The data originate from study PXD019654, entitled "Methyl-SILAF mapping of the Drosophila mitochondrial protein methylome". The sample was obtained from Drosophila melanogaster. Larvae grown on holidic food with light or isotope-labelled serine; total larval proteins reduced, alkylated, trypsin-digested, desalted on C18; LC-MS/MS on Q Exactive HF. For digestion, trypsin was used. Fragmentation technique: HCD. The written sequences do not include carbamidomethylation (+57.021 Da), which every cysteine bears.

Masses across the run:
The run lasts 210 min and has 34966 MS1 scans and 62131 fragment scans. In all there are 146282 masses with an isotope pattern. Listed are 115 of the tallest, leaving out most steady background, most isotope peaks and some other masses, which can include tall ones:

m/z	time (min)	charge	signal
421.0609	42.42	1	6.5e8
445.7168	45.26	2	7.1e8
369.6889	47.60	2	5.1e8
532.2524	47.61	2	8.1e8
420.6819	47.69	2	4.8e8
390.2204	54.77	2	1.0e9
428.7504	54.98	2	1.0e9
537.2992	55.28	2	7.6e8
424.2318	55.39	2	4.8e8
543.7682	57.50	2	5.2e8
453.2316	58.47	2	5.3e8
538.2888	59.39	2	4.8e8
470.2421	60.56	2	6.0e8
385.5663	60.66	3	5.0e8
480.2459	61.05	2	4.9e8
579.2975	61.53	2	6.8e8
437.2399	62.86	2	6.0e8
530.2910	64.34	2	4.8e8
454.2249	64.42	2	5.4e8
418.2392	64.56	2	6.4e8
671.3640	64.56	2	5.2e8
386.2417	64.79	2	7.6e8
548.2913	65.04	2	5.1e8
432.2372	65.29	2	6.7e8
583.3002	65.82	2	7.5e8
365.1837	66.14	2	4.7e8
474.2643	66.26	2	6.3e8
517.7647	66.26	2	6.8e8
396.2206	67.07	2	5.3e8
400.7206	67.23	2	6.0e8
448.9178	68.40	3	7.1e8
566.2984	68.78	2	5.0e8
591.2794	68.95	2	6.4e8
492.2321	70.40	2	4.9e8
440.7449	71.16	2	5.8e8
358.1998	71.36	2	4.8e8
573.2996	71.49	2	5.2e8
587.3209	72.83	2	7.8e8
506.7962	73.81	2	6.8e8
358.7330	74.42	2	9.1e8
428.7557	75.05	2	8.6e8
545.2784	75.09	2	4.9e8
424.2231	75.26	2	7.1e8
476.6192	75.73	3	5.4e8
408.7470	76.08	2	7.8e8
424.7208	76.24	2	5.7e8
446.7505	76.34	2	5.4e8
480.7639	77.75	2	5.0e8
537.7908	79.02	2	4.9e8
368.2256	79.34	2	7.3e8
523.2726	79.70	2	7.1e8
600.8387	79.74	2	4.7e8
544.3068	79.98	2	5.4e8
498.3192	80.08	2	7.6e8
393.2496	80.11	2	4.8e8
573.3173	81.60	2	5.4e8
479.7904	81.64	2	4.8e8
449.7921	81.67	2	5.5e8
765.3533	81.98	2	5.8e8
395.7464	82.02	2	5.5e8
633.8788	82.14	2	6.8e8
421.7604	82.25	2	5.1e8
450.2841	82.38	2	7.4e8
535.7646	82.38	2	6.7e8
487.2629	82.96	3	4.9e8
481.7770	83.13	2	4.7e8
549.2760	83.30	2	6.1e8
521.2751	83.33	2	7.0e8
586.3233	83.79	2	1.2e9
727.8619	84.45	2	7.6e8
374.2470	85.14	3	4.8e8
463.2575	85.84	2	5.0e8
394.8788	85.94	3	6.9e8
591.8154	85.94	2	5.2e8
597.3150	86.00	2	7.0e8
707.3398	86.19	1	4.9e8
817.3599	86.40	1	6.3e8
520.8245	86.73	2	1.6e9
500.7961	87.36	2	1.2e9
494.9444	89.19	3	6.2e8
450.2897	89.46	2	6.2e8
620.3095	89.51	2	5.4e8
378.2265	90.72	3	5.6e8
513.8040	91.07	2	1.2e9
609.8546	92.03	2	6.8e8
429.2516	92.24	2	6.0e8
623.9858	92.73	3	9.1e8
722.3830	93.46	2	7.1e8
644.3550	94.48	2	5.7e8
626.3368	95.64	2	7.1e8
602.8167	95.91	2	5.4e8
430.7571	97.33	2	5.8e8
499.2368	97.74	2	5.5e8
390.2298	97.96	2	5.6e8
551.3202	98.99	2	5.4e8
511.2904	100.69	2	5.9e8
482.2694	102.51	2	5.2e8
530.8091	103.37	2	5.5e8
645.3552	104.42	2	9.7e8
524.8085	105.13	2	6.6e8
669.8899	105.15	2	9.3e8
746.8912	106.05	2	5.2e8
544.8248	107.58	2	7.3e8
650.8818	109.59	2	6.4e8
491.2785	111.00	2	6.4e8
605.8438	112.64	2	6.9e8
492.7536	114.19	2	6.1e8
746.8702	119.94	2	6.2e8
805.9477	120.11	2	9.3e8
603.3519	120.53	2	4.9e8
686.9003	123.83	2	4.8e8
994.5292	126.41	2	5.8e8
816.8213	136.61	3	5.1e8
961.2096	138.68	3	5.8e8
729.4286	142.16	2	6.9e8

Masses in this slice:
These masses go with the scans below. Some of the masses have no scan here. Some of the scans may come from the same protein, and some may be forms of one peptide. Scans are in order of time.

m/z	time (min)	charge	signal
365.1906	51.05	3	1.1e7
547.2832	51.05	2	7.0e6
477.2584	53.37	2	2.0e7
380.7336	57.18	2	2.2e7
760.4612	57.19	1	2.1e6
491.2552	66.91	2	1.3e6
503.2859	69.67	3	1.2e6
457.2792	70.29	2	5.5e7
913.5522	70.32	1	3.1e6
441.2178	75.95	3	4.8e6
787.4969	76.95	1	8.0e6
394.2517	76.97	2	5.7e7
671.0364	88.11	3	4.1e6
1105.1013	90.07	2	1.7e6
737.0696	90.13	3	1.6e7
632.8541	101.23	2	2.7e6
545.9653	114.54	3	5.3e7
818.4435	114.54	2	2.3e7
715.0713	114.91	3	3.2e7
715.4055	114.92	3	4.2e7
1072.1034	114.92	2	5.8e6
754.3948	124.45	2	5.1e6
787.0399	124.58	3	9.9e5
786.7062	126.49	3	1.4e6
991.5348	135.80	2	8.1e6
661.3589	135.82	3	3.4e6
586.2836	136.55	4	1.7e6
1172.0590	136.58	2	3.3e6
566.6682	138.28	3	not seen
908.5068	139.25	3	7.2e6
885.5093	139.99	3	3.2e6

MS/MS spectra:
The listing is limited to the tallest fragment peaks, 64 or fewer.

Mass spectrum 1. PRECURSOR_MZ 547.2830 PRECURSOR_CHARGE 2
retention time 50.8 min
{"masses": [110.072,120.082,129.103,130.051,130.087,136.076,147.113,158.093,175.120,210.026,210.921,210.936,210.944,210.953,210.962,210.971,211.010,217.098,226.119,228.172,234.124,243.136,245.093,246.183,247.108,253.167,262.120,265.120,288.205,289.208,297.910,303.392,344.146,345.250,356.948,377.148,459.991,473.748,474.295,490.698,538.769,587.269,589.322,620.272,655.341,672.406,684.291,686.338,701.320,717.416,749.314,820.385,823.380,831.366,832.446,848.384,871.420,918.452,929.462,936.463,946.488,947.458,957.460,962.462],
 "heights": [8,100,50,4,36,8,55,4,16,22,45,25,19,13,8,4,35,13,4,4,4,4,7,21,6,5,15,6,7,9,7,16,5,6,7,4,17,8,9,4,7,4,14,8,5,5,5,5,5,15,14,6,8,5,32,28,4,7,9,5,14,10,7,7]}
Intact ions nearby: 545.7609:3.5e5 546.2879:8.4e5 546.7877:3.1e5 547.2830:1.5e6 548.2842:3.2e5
Best match: FNDKDEVVK (prob. 0.99)
Protein: Dihydrolipoamide acetyltransferase component of pyruvate dehydrogenase complex (Dbct, Q9VXY3)
Annotation:
ion	m/z
immonium F	120.082
y1-H2O	129.103
y1-NH3	130.087
y1	147.113
y2-H2O	228.172
a2	234.124
b2-NH3	245.093
y2	246.183
b2	262.120
int DEV	344.146
y3	345.250
b3	377.148
y8++	473.748
y4	474.295
p-NH3++	538.769
y5	589.322
b5	620.272
y6	717.416
b6	749.314
a7	820.385
y7	832.446
b7	848.384
y8-NH3	929.462
y8	946.488
b8	947.458

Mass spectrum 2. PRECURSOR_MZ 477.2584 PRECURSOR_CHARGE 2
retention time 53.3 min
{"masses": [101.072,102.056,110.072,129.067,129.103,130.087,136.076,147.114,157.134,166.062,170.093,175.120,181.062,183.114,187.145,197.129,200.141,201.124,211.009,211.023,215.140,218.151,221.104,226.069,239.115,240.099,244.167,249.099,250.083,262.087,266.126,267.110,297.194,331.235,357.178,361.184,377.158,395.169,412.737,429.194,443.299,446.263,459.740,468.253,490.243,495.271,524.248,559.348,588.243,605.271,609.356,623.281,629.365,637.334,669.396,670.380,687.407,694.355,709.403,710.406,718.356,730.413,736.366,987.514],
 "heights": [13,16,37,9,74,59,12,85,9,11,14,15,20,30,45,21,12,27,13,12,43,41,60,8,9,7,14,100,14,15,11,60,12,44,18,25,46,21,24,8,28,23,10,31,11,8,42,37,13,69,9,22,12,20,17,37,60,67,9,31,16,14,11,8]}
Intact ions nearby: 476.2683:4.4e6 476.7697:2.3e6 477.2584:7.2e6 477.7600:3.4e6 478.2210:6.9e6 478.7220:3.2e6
Best match: EHQLDLAK (prob. 0.99)
Protein: Dihydrolipoamide acetyltransferase component of pyruvate dehydrogenase complex (Dbct, Q9VXY3)
Annotation:
ion	m/z
immonium Q	101.072
a1	102.056
immonium H	110.072
y1-H2O	129.103
y1-NH3	130.087
y1	147.114
y2-H2O	200.141
y2-NH3	201.124
y2	218.151
a2	239.115
b2-H2O	249.099
int HQ	266.126
b2	267.110
y3	331.235
int QLD	357.178
b3-H2O	377.158
b3	395.169
y7++	412.737
y4	446.263
p-H2O++	468.253
b4-H2O	490.243
y5	559.348
b5-H2O	605.271
b5	623.281
y6-H2O	669.396
y6-NH3	670.380
y6	687.407
b6-H2O	718.356
b6	736.366
Further peaks fit a co-eluting peptide: NM[+15.9949]GLYGER, charge 2, m/z 478.22; its peaks: y1 175.120, b2 262.087, y3 361.184, y4 524.248, y5 637.334, y6 694.355

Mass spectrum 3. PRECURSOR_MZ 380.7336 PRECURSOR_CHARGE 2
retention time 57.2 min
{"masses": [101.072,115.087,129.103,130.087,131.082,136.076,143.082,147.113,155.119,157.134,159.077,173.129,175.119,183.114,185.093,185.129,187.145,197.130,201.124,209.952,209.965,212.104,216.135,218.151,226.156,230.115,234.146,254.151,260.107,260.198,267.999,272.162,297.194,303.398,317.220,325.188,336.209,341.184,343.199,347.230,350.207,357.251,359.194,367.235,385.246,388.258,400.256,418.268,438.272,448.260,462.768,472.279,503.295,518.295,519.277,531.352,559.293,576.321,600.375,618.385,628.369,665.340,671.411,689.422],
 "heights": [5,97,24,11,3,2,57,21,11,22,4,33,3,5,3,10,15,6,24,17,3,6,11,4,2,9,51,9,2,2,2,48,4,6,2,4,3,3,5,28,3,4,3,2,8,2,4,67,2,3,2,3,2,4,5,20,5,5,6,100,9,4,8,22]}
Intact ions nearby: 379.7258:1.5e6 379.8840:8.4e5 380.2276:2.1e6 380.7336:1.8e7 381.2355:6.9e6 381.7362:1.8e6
Best match: AASIALSK (prob. 0.99)
Protein: Dihydrolipoamide acetyltransferase component of pyruvate dehydrogenase complex (Dbct, Q9VXY3)
Annotation:
ion	m/z
a2	115.087
y1-H2O	129.103
y1-NH3	130.087
int AS-CO	131.082
b2	143.082
y1	147.113
int IA-CO	157.134
int AS	159.077
int IA	185.129
y4-NH3++	201.124
b3-H2O	212.104
y2-H2O	216.135
b3	230.115
y2	234.146
int ASI-H2O	254.151
int ASI	272.162
b4-H2O	325.188
y7-H2O++	336.209
b4	343.199
y3	347.230
int SIAL	385.246
y4-H2O	400.256
y4	418.268
y5	531.352
y6-H2O	600.375
y6	618.385
y7-H2O	671.411
y7	689.422

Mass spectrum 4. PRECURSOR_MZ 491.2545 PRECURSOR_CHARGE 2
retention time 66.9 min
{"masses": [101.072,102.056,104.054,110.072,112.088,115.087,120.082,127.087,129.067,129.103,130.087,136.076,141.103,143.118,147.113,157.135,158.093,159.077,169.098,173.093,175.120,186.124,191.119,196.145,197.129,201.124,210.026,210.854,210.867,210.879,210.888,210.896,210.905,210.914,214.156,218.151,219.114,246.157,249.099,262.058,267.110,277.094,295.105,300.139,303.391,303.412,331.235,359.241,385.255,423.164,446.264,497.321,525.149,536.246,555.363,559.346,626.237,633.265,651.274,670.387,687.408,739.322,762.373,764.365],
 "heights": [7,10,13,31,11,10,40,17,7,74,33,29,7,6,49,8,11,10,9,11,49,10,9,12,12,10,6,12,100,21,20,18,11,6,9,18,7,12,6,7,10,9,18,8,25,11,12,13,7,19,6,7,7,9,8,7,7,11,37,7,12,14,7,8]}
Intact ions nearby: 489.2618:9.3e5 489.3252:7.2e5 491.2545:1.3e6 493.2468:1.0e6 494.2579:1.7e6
Against scan 2, the neutral mass is about 27.99 Da heavier. The peaks in common include that scan's y1, y2, y3, y4, y5 and y6. Moved by the same mass: scan 2's b2 to 295.105, b3 to 423.164, b5 to 651.274, b6 to 764.365.
Best match: [+27.9949]-EHQLDLAK (prob. 0.80); or something unlisted (prob. 0.20)
Protein: Dihydrolipoamide acetyltransferase component of pyruvate dehydrogenase complex (Dbct, Q9VXY3), if the peptide is right
Annotation:
ion	m/z
immonium Q	101.072
immonium E	102.056
immonium H	110.072
y1-H2O	129.103
y1-NH3	130.087
y1	147.113
y2-NH3	201.124
y2	218.151
a2	267.110
b2-H2O	277.094
b2	295.105
y3	331.235
b3	423.164
y4	446.264
b4	536.246
y5	559.346
b5-H2O	633.265
b5	651.274
y6-NH3	670.387
y6	687.408
b6	764.365

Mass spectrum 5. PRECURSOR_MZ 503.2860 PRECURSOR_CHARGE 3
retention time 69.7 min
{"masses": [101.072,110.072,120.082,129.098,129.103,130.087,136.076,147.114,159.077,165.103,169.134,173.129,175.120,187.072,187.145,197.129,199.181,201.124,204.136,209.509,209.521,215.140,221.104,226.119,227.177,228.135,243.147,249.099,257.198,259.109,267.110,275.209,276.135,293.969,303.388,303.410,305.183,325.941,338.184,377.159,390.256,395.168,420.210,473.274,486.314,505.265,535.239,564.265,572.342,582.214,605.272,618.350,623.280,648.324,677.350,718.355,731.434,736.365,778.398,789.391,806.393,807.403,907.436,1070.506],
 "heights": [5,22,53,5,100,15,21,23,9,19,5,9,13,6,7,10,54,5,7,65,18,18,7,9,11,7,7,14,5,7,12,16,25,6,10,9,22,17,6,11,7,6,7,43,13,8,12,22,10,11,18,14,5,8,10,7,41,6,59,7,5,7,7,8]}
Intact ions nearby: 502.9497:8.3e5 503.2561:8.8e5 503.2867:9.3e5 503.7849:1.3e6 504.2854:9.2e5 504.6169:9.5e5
Best match: EHQLDLAKVPATGK with an M+1 precursor (prob. 0.99)
Protein: Dihydrolipoamide acetyltransferase component of pyruvate dehydrogenase complex (Dbct, Q9VXY3)
Annotation:
ion	m/z
immonium Q	101.072
immonium H	110.072
y1-H2O	129.103
y1-NH3	130.087
y1	147.114
y2	204.136
y5-H2O++	228.135
b2-H2O	249.099
b2	267.110
y3	305.183
b3-H2O	377.159
b3	395.168
y5	473.274
y6	572.342
b5-H2O	605.272
b5	623.280
b6-H2O	718.355
b6	736.365
b7-H2O	789.391
b7	807.403

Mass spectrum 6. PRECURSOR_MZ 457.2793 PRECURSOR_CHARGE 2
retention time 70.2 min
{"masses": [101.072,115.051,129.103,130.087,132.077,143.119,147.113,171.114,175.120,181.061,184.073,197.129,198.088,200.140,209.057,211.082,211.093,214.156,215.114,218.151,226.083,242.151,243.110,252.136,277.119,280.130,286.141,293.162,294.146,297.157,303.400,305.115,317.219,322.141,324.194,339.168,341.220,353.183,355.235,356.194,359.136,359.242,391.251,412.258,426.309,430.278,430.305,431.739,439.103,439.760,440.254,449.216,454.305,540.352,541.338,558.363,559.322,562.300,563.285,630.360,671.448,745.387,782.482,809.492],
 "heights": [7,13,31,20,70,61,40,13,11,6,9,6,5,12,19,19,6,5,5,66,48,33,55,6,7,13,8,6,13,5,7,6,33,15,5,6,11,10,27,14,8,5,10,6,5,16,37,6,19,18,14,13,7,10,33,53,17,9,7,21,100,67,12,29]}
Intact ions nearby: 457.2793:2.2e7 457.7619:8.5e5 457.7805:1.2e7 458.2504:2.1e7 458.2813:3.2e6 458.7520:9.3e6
Best match: NQLQLVAK (prob. 0.99)
Protein: Dihydrolipoamide acetyltransferase component of pyruvate dehydrogenase complex (Dbct, Q9VXY3)
Annotation:
ion	m/z
immonium Q	101.072
y1-H2O	129.103
y1-NH3	130.087
int VA-CO	143.119
y1	147.113
int VA	171.114
y2-H2O	200.140
int QL-CO	214.156
a2	215.114
y2	218.151
b2-NH3	226.083
int QL	242.151
b2	243.110
y3	317.219
b3-NH3	339.168
int QLV	341.220
int LQL	355.235
b3	356.194
int QLVA	412.258
y4	430.305
int LQLV	454.305
y5-NH3	541.338
y5	558.363
y6	671.448
y7-NH3	782.482

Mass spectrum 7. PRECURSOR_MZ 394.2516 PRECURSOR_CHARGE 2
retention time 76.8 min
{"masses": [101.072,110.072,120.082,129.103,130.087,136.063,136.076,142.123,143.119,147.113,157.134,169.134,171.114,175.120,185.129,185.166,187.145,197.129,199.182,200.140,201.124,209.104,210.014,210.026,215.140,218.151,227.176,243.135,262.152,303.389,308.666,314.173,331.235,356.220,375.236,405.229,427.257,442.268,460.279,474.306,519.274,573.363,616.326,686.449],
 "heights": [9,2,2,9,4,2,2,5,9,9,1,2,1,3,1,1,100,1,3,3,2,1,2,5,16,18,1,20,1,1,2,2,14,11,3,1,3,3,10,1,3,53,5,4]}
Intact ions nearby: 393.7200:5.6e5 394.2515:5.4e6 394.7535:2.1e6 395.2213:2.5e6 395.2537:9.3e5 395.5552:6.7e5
Best match: TIIEIAK (prob. 0.99)
Protein: Dihydrolipoamide acetyltransferase component of pyruvate dehydrogenase complex (Dbct, Q9VXY3)
Annotation:
ion	m/z
y1-H2O	129.103
y1-NH3	130.087
y1	147.113
int IA-CO	157.134
int IA	185.129
a2	187.145
b2-H2O	197.129
int II-CO	199.182
y2-H2O	200.140
y2-NH3	201.124
b2	215.140
y2	218.151
int II	227.176
int IE	243.135
int EIA	314.173
y3	331.235
int IIE	356.220
int IEIA	427.257
y4-H2O	442.268
y4	460.279
y5	573.363
y6	686.449

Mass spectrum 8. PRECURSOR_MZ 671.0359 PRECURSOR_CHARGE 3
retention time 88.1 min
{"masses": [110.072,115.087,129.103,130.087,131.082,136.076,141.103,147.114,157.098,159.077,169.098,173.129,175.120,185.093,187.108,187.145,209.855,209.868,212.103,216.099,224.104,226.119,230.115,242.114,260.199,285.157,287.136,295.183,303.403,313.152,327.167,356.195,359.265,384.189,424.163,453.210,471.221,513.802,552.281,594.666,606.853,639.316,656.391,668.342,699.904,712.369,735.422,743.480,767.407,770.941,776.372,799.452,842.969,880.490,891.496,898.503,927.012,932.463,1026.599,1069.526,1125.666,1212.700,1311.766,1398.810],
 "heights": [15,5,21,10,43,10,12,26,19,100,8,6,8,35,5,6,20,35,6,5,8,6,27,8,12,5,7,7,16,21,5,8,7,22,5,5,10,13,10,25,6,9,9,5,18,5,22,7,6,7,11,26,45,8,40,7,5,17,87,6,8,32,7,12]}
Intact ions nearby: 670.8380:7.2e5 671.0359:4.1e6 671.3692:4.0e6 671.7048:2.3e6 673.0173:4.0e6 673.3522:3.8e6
Best match: SAAPSGAASVSVPADRVEVLK (prob. 0.99)
Protein: Dihydrolipoamide acetyltransferase component of pyruvate dehydrogenase complex (Dbct, Q9VXY3)
Annotation:
ion	m/z
y1-H2O	129.103
y1-NH3	130.087
a2	131.082
int AP-CO	141.103
y1	147.114
int PS-CO	157.098
b2	159.077
int AP	169.098
int PS	185.093
int SV	187.108
b3-H2O	212.103
int SGA	216.099
int PSG-H2O	224.104
b3	230.115
int PSG	242.114
y2	260.199
int SGAA	287.136
int APSG	313.152
b4	327.167
y3	359.265
int PSGAA	384.189
b6-H2O	453.210
b6	471.221
y9++	513.802
y18+++	594.666
y11++	606.853
y12++	656.391
int PADRVE	668.342
y13++	699.904
y14++	735.422
y6	743.480
y15++	770.941
y16++	799.452
y17++	842.969
y18++	891.496
y19++	927.012
y9	1026.599
y10	1125.666
y11	1212.700
y12	1311.766
y13	1398.810

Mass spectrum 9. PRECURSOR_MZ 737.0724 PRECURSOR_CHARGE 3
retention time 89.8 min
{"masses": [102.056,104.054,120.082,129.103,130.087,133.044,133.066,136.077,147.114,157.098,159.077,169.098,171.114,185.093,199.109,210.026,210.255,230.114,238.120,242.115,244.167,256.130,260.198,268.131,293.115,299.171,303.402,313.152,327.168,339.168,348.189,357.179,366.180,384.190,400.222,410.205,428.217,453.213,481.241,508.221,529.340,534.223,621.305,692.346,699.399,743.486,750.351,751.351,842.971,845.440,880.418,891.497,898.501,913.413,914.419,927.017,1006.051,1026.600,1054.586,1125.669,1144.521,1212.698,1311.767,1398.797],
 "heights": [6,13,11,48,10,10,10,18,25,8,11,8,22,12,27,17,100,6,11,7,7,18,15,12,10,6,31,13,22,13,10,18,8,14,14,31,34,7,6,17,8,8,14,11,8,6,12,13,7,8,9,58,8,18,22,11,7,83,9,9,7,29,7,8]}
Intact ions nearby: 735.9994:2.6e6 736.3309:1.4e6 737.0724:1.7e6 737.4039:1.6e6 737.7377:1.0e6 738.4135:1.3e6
Relative to scan 8, the neutral mass is about 198.11 Da heavier. The peaks in common include that scan's y9, y10, y11, y12, y13, y17++, y18++ and y19++. Shifted by that mass: that scan's b2 to 357.179 (b4 here), b3 to 428.217 (b5 here).
Best match: TPSAAPSGAASVSVPADRVEVLK (prob. 0.99)
Protein: Dihydrolipoamide acetyltransferase component of pyruvate dehydrogenase complex (Dbct, Q9VXY3)
Annotation:
ion	m/z
immonium E	102.056
y1-H2O	129.103
y1-NH3	130.087
y1	147.114
int PS-CO	157.098
int SA	159.077
int AP	169.098
a2	171.114
int PS	185.093
b2	199.109
int SAA	230.114
int PSA-H2O	238.120
int PSG	242.115
int PSA	256.130
y2	260.198
b3-H2O	268.131
int APSG	313.152
int PSAA	327.168
b4-H2O	339.168
b4	357.179
int PSGAA	384.190
a5	400.222
b5-H2O	410.205
b5	428.217
y6	743.486
y17++	842.971
b11-H2O	880.418
y18++	891.497
y19++	927.017
y21++	1006.051
y9	1026.600
y22++	1054.586
y10	1125.669
y11	1212.698
y12	1311.767
y13	1398.797

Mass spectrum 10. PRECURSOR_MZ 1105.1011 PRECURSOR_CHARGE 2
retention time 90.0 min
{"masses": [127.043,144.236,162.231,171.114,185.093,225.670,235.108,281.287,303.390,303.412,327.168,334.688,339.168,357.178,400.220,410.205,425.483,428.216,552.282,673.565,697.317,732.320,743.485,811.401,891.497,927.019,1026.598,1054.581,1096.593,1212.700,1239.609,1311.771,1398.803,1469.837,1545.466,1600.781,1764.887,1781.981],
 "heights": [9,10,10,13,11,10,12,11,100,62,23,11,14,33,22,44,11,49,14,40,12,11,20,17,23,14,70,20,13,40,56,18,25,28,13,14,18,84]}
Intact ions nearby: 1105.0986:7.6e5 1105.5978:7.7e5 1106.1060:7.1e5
Same neutral mass as scan 9, in a different charge state and at about the same time. Shared peaks include that scan's y6, y9, y11, y12, y13, y18++, y19++ and y22++.
Best match: TPSAAPSGAASVSVPADRVEVLK (prob. 0.90)
Protein: Dihydrolipoamide acetyltransferase component of pyruvate dehydrogenase complex (Dbct, Q9VXY3)
Annotation:
ion	m/z
a2	171.114
int PS	185.093
int PSAA	327.168
b4-H2O	339.168
b4	357.178
a5	400.220
b5-H2O	410.205
b5	428.216
y6	743.485
b10	811.401
y18++	891.497
y19++	927.019
y9	1026.598
y22++	1054.581
p-NH3++	1096.593
y11	1212.700
y12	1311.771
y13	1398.803
y14	1469.837
y18	1781.981

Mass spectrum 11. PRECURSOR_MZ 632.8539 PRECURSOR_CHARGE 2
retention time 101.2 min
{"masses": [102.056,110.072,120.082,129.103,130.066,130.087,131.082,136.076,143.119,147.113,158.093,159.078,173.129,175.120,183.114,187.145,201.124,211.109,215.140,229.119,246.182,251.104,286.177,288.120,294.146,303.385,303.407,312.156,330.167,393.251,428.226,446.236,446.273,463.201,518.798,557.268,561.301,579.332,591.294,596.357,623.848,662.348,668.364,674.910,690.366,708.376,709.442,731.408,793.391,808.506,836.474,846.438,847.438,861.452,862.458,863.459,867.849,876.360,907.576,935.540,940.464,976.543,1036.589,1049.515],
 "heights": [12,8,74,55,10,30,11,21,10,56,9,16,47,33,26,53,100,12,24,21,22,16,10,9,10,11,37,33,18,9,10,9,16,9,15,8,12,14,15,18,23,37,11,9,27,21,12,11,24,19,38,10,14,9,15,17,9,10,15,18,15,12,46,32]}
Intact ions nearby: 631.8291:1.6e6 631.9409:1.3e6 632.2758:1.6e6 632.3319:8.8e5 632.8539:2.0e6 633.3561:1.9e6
Best match: EVTVKEWFVK (prob. 0.99)
Protein: Dihydrolipoamide acetyltransferase component of pyruvate dehydrogenase complex (Dbct, Q9VXY3)
Annotation:
ion	m/z
a1	102.056
immonium F	120.082
y1-H2O	129.103
y1-NH3	130.087
y1	147.113
a2	201.124
b2-H2O	211.109
b2	229.119
y2	246.182
b3-H2O	312.156
b3	330.167
y3	393.251
int EWF	463.201
y8++	518.798
y4	579.332
int KEWF	591.294
p-H2O++	623.848
b6-H2O	668.364
y5-H2O	690.366
y5	708.376
y6	836.474
y7	935.540
y8	1036.589

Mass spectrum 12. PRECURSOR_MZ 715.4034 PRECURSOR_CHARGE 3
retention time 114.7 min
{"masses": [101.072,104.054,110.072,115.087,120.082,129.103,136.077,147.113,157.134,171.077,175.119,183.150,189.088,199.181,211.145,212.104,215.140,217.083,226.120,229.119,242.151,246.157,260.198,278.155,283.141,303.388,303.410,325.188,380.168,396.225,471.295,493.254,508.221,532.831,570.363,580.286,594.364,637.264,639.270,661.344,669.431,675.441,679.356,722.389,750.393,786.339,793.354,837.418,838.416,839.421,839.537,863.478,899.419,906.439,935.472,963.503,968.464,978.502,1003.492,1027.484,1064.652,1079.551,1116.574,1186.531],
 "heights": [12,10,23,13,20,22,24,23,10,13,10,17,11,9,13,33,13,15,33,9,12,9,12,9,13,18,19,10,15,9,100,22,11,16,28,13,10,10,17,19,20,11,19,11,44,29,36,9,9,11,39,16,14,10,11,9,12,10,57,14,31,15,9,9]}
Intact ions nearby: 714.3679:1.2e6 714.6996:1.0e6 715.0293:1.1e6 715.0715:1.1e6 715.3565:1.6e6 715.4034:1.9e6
Best match: GAHNISVAIDTPQGLVVPNIK with an M+1 precursor (prob. 0.99)
Protein: Dihydrolipoamide acetyltransferase component of pyruvate dehydrogenase complex (Dbct, Q9VXY3)
Annotation:
ion	m/z
a2	101.072
immonium H	110.072
y1-H2O	129.103
y1	147.113
int DT-CO	189.088
int PN	212.104
int DT	217.083
int PQ	226.120
int ID	229.119
y2	260.198
int PQG	283.141
int PNI	325.188
b4	380.168
int PQGL	396.225
y4	471.295
b5	493.254
y10++	532.831
y5	570.363
b6	580.286
int PQGLVV	594.364
b7-H2O	661.344
y6	669.431
b7	679.356
b8	750.393
y8	839.537
b9	863.478
b10	978.502
y10	1064.652
b11	1079.551

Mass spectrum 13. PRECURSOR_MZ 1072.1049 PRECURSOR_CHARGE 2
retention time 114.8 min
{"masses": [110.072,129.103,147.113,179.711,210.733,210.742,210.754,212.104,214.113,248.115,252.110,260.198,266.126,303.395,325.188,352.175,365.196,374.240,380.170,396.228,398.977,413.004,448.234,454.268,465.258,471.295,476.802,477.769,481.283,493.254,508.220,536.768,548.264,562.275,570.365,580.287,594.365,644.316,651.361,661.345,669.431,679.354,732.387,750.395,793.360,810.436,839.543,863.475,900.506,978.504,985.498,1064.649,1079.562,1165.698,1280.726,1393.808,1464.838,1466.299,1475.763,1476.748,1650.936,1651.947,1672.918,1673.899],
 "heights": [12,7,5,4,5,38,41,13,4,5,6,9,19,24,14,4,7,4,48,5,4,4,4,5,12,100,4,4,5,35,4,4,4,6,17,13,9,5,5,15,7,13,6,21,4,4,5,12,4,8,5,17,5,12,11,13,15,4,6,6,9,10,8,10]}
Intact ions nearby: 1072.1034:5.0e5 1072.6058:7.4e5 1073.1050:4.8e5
Best match: GAHNISVAIDTPQGLVVPNIK (prob. 0.99)
Protein: Dihydrolipoamide acetyltransferase component of pyruvate dehydrogenase complex (Dbct, Q9VXY3)
Annotation:
ion	m/z
immonium H	110.072
y1-H2O	129.103
y1	147.113
int PN	212.104
b3-H2O	248.115
int HN	252.110
y2	260.198
b3	266.126
int PNI	325.188
a4	352.175
int HNI	365.196
y3	374.240
b4	380.170
int PQGL	396.228
y4-NH3	454.268
a5	465.258
y4	471.295
b5	493.254
b6-H2O	562.275
y5	570.365
b6	580.287
int PQGLVV	594.365
b13-NH3++	644.316
a7	651.361
b7-H2O	661.345
y6	669.431
b7	679.354
b8-H2O	732.387
b8	750.395
y8	839.543
b9	863.475
b10	978.504
y10	1064.649
b11	1079.562
y11	1165.698
y12	1280.726
y13	1393.808
y14	1464.838
y16	1650.936
y16 isotope	1651.947
b17	1672.918

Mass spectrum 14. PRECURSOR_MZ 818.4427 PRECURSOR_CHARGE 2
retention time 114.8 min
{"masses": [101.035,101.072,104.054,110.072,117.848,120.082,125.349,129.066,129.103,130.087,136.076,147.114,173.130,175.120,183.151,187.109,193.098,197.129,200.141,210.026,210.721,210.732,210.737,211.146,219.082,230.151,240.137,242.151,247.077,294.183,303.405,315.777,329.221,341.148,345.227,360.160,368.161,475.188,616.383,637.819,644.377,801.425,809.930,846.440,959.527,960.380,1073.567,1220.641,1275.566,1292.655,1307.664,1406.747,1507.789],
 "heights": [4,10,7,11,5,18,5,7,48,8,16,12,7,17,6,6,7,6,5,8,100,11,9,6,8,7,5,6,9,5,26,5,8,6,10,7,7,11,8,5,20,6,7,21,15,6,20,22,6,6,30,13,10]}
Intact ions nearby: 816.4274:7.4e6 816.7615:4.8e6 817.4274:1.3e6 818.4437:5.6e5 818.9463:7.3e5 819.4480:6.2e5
Best match: KTVSFNLSDIGEGIR (prob. 0.99)
Protein: Dihydrolipoamide acetyltransferase component of pyruvate dehydrogenase complex (Dbct, Q9VXY3)
Annotation:
ion	m/z
immonium F	120.082
y1	175.120
b2	230.151
b3	329.221
y3	345.227
b12-NH3++	637.819
y6	644.377
p-NH3++	809.930
y8	846.440
y9	959.527
y10	1073.567
y11	1220.641
y12	1307.664
y13	1406.747
y14	1507.789

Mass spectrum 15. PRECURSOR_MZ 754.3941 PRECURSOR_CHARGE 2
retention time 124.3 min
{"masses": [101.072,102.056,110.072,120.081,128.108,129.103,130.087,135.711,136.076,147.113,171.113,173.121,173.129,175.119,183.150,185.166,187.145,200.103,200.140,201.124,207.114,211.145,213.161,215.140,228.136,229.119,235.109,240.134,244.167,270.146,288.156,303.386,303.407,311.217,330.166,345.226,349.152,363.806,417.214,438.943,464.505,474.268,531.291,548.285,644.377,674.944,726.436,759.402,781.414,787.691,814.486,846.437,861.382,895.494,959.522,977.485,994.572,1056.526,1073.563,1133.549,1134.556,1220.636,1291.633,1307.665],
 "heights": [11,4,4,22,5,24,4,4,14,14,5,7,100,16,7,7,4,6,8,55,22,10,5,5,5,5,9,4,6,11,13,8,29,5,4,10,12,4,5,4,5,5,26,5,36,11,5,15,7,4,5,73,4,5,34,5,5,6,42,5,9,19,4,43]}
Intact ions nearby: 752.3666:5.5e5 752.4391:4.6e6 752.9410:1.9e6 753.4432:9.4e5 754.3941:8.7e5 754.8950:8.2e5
Relative to scan 14, this peptide measures about 128.10 Da lighter. Shared peaks include that scan's y1, y3, y6, y8, y9, y10, y11 and y12. Shifted by that mass: scan 14's b3 to 201.124 (b2 here).
Best match: TVSFNLSDIGEGIR (prob. 0.99)
Protein: Dihydrolipoamide acetyltransferase component of pyruvate dehydrogenase complex (Dbct, Q9VXY3)
Annotation:
ion	m/z
immonium E	102.056
immonium F	120.081
int IG	171.113
a2	173.129
y1	175.119
int NL-CO	200.140
b2	201.124
int SF-CO	207.114
int NL	228.136
int DI	229.119
int SF	235.109
b3-H2O	270.146
b3	288.156
y3	345.226
int SFN	349.152
b4-H2O	417.214
y4	474.268
y5	531.291
y6	644.377
y7	759.402
y8	846.437
y9	959.522
y10-NH3	1056.526
y10	1073.563
y11	1220.636
y12	1307.665

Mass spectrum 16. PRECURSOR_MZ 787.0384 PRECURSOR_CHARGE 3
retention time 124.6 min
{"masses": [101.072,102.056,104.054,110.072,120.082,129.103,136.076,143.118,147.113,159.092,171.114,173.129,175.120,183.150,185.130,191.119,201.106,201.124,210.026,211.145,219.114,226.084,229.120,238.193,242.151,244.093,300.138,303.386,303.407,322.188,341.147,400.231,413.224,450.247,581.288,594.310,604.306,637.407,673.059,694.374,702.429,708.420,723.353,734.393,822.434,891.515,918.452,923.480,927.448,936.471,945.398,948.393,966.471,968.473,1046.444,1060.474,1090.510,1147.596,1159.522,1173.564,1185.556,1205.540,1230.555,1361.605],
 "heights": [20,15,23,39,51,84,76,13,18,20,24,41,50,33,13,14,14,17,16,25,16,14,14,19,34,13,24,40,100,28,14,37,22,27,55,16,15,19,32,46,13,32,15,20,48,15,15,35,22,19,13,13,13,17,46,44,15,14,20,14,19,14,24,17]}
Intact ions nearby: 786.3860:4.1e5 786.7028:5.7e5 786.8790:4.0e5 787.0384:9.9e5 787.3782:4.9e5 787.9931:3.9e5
Best match: IPHFAYSDEIDM[+15.9949]TQLMQFR with an M+1 precursor (prob. 0.99)
Protein: Dihydrolipoamide acetyltransferase component of pyruvate dehydrogenase complex (Dbct, Q9VXY3)
Annotation:
ion	m/z
immonium Q	101.072
immonium E	102.056
immonium M	104.054
immonium H	110.072
immonium F	120.082
immonium Y	136.076
y1	175.120
a2	183.150
b2	211.145
y2	322.188
y3	450.247
y4	581.288
y5	694.374
y6	822.434
y7	923.480
b9	1060.474
b10	1173.564
y9	1185.556

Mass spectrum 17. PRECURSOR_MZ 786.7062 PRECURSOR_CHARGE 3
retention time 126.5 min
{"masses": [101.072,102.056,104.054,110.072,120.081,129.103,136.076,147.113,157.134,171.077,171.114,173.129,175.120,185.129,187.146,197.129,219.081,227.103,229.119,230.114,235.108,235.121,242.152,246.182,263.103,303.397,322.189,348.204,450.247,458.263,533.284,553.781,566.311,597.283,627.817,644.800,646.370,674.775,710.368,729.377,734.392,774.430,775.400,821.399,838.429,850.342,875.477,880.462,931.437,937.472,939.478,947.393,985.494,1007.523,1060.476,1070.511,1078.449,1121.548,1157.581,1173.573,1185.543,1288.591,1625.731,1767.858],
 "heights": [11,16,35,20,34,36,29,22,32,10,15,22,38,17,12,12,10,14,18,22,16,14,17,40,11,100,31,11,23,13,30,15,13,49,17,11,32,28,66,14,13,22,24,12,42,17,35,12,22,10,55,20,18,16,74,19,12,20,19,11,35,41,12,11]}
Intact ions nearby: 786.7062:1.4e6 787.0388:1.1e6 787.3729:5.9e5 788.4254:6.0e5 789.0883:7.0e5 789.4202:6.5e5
Best match: IPHFAYSDEIDMTQLM[+15.9949]QFR (prob. 0.99)
Protein: Dihydrolipoamide acetyltransferase component of pyruvate dehydrogenase complex (Dbct, Q9VXY3)
Annotation:
ion	m/z
immonium Q	101.072
immonium E	102.056
immonium M	104.054
immonium H	110.072
immonium F	120.081
immonium Y	136.076
y1	175.120
int ID	229.119
int TQ	230.114
int AY	235.108
int PH	235.121
int QL	242.152
y2	322.189
b3	348.204
y3	450.247
y4-CH4SO	533.284
b5	566.311
y4	597.283
b11++	644.800
y5-CH4SO	646.370
y5	710.368
b6	729.377
y6-CH4SO	774.430
y6-NH3	821.399
y6	838.429
y7-CH4SO	875.477
b8	931.437
y7	939.478
b9	1060.476
y8	1070.511
y9-CH4SO	1121.548
b10	1173.573
y9	1185.543
b11	1288.591

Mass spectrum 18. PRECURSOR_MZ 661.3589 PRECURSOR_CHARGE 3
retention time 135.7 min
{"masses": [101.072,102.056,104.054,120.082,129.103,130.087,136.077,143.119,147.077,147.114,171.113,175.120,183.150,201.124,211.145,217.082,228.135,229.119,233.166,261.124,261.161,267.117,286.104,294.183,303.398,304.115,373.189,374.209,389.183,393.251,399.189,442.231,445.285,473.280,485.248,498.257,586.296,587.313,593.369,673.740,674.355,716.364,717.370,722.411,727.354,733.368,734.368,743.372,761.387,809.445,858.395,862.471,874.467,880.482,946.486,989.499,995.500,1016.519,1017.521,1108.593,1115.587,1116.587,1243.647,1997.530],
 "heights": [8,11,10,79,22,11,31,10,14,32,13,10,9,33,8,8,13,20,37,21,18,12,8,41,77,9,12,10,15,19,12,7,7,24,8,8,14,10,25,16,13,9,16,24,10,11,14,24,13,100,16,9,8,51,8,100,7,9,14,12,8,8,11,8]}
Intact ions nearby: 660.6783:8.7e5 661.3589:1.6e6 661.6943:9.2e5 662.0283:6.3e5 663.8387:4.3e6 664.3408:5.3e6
Best match: YPIVNSSLDLASESLVFK (prob. 0.98)
Protein: Dihydrolipoamide acetyltransferase component of pyruvate dehydrogenase complex (Dbct, Q9VXY3)
Annotation:
ion	m/z
immonium E	102.056
immonium F	120.082
y1-H2O	129.103
y1-NH3	130.087
immonium Y	136.077
y1	147.114
int PI-CO	183.150
int SL	201.124
int PI	211.145
int SE	217.082
int LD	229.119
b2	261.124
int SES-H2O	286.104
y2	294.183
int SES	304.115
b3	374.209
y3	393.251
a4	445.285
b4	473.280
y5	593.369
b6	674.355
y6	722.411
b7-H2O	743.372
b7	761.387
y7	809.445
y8-H2O	862.471
b8	874.467
y8	880.482
b9	989.499
y10	1108.593

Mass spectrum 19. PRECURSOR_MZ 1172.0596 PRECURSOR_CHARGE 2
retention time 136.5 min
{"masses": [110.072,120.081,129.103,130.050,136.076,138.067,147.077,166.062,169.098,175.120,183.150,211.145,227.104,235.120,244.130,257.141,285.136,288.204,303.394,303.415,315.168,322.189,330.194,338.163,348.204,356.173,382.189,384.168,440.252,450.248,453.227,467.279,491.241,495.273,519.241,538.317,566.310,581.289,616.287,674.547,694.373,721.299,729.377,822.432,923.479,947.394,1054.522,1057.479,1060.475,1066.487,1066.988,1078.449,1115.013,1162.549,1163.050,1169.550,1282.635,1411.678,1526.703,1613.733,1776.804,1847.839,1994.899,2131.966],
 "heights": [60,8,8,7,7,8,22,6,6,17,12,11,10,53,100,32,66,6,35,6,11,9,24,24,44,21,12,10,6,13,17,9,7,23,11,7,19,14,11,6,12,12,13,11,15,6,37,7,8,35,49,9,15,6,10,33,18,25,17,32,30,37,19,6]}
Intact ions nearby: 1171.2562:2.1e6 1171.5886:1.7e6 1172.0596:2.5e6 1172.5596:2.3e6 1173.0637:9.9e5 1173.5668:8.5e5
Best match: IPHFAYSDEIDMTQLMQFR with an M+1 precursor (prob. 0.99)
Protein: Dihydrolipoamide acetyltransferase component of pyruvate dehydrogenase complex (Dbct, Q9VXY3)
Annotation:
ion	m/z
immonium H	110.072
immonium F	120.081
immonium Y	136.076
y1	175.120
a2	183.150
b2	211.145
int PH	235.120
int HF-CO	257.141
int HF	285.136
y2	322.189
b3-H2O	330.194
b3	348.204
int HFA	356.173
int PHF	382.189
y3	450.248
int PHFA	453.227
a4	467.279
b4	495.273
int HFAY	519.241
a5	538.317
b5	566.310
y4	581.289
int PHFAY	616.287
y5	694.373
b6	729.377
y6	822.432
y7	923.479
y8	1054.522
y17-H2O++	1057.479
b9	1060.475
y17++	1066.487
y17++ isotope	1066.988
y18++	1115.013
p-H2O++	1162.549
p-NH3++	1163.050
y9	1169.550
y10	1282.635
y11	1411.678
y12	1526.703
y13	1613.733
y14	1776.804
y15	1847.839
y16	1994.899
y17	2131.966

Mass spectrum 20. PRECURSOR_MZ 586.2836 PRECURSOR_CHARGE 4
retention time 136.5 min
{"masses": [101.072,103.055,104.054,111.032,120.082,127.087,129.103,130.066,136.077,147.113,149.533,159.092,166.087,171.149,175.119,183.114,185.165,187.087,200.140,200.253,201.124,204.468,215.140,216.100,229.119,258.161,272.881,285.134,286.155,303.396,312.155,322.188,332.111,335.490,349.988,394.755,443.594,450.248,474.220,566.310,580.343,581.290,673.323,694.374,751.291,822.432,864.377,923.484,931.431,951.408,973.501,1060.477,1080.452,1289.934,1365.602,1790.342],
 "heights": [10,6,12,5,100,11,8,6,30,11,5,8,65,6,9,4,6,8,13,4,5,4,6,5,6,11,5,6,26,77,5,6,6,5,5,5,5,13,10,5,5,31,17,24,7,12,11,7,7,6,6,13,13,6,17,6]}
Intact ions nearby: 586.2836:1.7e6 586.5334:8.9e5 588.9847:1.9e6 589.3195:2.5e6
Against scan 17, the neutral mass is about 15.99 Da lighter. Recurring here: scan 17's b5, b8, b9, y1, y2 and y3. Moved by the same mass: scan 17's y4 to 581.290, y5 to 694.374, y6 to 822.432, y7 to 923.484.
Best match: IPHFAYSDEIDMTQLMQFR (prob. 0.99)
Protein: Dihydrolipoamide acetyltransferase component of pyruvate dehydrogenase complex (Dbct, Q9VXY3)
Annotation:
ion	m/z
immonium Q	101.072
immonium M	104.054
immonium F	120.082
immonium Y	136.077
y1	175.119
y2	322.188
int SDE	332.111
y3	450.248
b5	566.310
y4	581.290
y5	694.374
y6	822.432
y7	923.484
b8	931.431
b9	1060.477

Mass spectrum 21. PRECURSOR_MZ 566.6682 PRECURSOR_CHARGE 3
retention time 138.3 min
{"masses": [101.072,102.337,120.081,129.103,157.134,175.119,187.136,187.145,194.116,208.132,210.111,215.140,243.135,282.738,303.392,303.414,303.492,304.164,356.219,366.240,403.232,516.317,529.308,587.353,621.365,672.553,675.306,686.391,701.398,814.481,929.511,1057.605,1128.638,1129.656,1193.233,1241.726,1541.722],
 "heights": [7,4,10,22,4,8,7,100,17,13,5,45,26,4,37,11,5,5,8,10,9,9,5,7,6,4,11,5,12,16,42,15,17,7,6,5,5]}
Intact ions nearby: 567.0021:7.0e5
Compared with scan 7, this peptide measures about 910.49 Da heavier. The peaks in common include scan 7's b2. Moved by the same mass: that scan's y1 to 1057.605 (y9 here), y2 to 1128.638 (y10 here), y3 to 1241.726 (y11 here).
Best match: TIIEIAKDLNALVER (prob. 0.99)
Protein: Dihydrolipoamide acetyltransferase component of pyruvate dehydrogenase complex (Dbct, Q9VXY3)
Annotation:
ion	m/z
y1	175.119
a2	187.145
b2	215.140
int IE	243.135
y2	304.164
int IIE	356.219
y3	403.232
y4	516.317
y9++	529.308
y5	587.353
y11++	621.365
y6	701.398
y7	814.481
y8	929.511
y9	1057.605
y10	1128.638
y11	1241.726

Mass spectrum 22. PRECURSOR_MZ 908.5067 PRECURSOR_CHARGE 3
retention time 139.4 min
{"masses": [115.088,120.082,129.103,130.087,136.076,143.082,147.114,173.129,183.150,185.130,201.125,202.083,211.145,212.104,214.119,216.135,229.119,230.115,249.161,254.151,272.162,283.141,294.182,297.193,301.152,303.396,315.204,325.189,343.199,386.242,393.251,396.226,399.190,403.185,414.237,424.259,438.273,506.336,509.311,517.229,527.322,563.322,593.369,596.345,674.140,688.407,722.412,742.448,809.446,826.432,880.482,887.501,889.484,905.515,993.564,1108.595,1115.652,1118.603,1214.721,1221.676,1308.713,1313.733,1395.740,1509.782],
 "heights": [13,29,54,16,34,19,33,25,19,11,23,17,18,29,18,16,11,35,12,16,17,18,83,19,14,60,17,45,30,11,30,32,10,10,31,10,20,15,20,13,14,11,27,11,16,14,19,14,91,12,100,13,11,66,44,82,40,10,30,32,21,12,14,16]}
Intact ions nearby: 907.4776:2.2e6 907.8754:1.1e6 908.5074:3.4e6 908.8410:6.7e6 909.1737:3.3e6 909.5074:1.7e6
Compared with scan 18, the neutral mass is about 741.44 Da heavier. Recurring here: scan 18's y1, y2, y3, y5, y6, y7, y8 and y10. Moved by the same mass: that scan's b3 to 1115.652 (b11 here), b4 to 1214.721 (b12 here).
Best match: AASIALSKYPIVNSSLDLASESLVFK (prob. 0.99)
Protein: Dihydrolipoamide acetyltransferase component of pyruvate dehydrogenase complex (Dbct, Q9VXY3)
Annotation:
ion	m/z
a2	115.088
immonium F	120.082
y1-H2O	129.103
y1-NH3	130.087
immonium Y	136.076
b2	143.082
y1	147.114
int SI-CO	173.129
int PI-CO	183.150
int IA	185.130
int SI	201.125
int NS	202.083
int PI	211.145
b3-H2O	212.104
int VN	214.119
int SK	216.135
int LD	229.119
b3	230.115
int ASI-H2O	254.151
int ASI	272.162
int VNS-H2O	283.141
y2	294.182
int VNS	301.152
a4	315.204
b4-H2O	325.189
b4	343.199
a5	386.242
y3	393.251
b5-H2O	396.226
int SSLD	403.185
b5	414.237
int PIVN	424.259
y4	506.336
b6-H2O	509.311
b6	527.322
y5	593.369
b7-H2O	596.345
y6	722.412
b8	742.448
y7	809.446
y8	880.482
b9-H2O	887.501
b9	905.515
y9	993.564
y10	1108.595
b11	1115.652
b12	1214.721
y11	1221.676
y12	1308.713
y13	1395.740
y14	1509.782

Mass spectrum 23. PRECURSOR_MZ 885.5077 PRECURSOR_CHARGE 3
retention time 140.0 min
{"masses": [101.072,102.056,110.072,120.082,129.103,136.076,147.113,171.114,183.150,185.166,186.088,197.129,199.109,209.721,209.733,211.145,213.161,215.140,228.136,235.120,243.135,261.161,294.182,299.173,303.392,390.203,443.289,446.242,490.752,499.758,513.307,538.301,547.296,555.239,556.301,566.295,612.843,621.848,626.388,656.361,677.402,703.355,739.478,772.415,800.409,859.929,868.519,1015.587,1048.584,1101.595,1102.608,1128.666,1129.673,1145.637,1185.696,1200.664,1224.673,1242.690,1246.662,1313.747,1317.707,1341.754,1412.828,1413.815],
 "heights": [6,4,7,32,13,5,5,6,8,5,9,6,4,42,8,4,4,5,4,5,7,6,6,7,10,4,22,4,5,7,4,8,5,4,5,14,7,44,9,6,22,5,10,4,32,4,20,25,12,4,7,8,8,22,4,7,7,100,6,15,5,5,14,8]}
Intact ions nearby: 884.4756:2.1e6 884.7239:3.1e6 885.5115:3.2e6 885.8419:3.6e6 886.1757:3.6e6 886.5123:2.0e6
Best match: VLKGDILEFLGQVPPGTNVPHPTLL (prob. 0.99)
Protein: Dihydrolipoamide acetyltransferase component of pyruvate dehydrogenase complex (Dbct, Q9VXY3)
Annotation:
ion	m/z
immonium Q	101.072
immonium E	102.056
immonium H	110.072
immonium F	120.082
int LG	171.114
a2	185.166
int GQ	186.088
int VP	197.129
int PT	199.109
b2	213.161
int TL	215.140
int QV	228.136
int PH	235.120
int LE	243.135
int FL	261.161
int VPP	294.182
int LGQ	299.173
int LEF	390.203
y4	443.289
int FLGQ	446.242
b5	513.307
int PPGTNV	566.295
y12-H2O++	612.843
y12++	621.848
b6	626.388
y6	677.402
b7	739.478
b8	868.519
b9	1015.587
y10	1048.584
b10	1128.666
b10 isotope	1129.673
y11	1145.637
b11	1185.696
y12-H2O	1224.673
y12	1242.690
b12	1313.747
y13	1341.754
b13	1412.828

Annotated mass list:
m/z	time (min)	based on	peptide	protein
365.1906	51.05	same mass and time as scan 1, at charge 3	FNDKDEVVK	Dbct
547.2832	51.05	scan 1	FNDKDEVVK	Dbct
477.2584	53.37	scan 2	EHQLDLAK	Dbct
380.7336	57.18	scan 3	AASIALSK	Dbct
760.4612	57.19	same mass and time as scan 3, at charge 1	AASIALSK	Dbct
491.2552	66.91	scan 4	[+27.9949]-EHQLDLAK (uncertain)	Dbct, if the peptide is right
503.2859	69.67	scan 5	EHQLDLAKVPATGK with an M+1 precursor	Dbct
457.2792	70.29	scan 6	NQLQLVAK	Dbct
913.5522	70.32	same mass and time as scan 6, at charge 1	NQLQLVAK	Dbct
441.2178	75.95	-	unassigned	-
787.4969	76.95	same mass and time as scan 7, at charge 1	TIIEIAK	Dbct
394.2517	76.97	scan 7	TIIEIAK	Dbct
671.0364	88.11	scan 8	SAAPSGAASVSVPADRVEVLK	Dbct
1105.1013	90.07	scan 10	TPSAAPSGAASVSVPADRVEVLK	Dbct
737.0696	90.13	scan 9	TPSAAPSGAASVSVPADRVEVLK	Dbct
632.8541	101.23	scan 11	EVTVKEWFVK	Dbct
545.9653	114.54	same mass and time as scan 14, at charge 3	KTVSFNLSDIGEGIR	Dbct
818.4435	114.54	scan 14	KTVSFNLSDIGEGIR	Dbct
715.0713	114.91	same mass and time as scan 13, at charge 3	GAHNISVAIDTPQGLVVPNIK	Dbct
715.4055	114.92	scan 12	GAHNISVAIDTPQGLVVPNIK with an M+1 precursor	Dbct
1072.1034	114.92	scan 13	GAHNISVAIDTPQGLVVPNIK	Dbct
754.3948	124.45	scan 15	TVSFNLSDIGEGIR	Dbct
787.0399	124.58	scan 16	IPHFAYSDEIDM[+15.9949]TQLMQFR with an M+1 precursor	Dbct
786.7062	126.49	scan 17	IPHFAYSDEIDMTQLM[+15.9949]QFR	Dbct
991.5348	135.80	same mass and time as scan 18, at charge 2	YPIVNSSLDLASESLVFK	Dbct
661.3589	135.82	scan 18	YPIVNSSLDLASESLVFK	Dbct
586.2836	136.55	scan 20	IPHFAYSDEIDMTQLMQFR	Dbct
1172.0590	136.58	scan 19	IPHFAYSDEIDMTQLMQFR with an M+1 precursor	Dbct
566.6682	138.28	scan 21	TIIEIAKDLNALVER	Dbct
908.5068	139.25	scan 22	AASIALSKYPIVNSSLDLASESLVFK	Dbct
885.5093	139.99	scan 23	VLKGDILEFLGQVPPGTNVPHPTLL	Dbct

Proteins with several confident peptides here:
- Scans 1, 2, 3, 5, 6, 7, 8, 9, 10, 11, 12, 13, 14, 15, 16, 17, 18, 19, 20, 21, 22 and 23: 17 peptides of Dihydrolipoamide acetyltransferase component of pyruvate dehydrogenase complex (Dbct, Q9VXY3). These scans cover residues 37-61, 172-185, 189-213, 216-238, 254-280, 296-342, 348-362 and 414-422 of its 462 residues. Scan 4 may belong here too.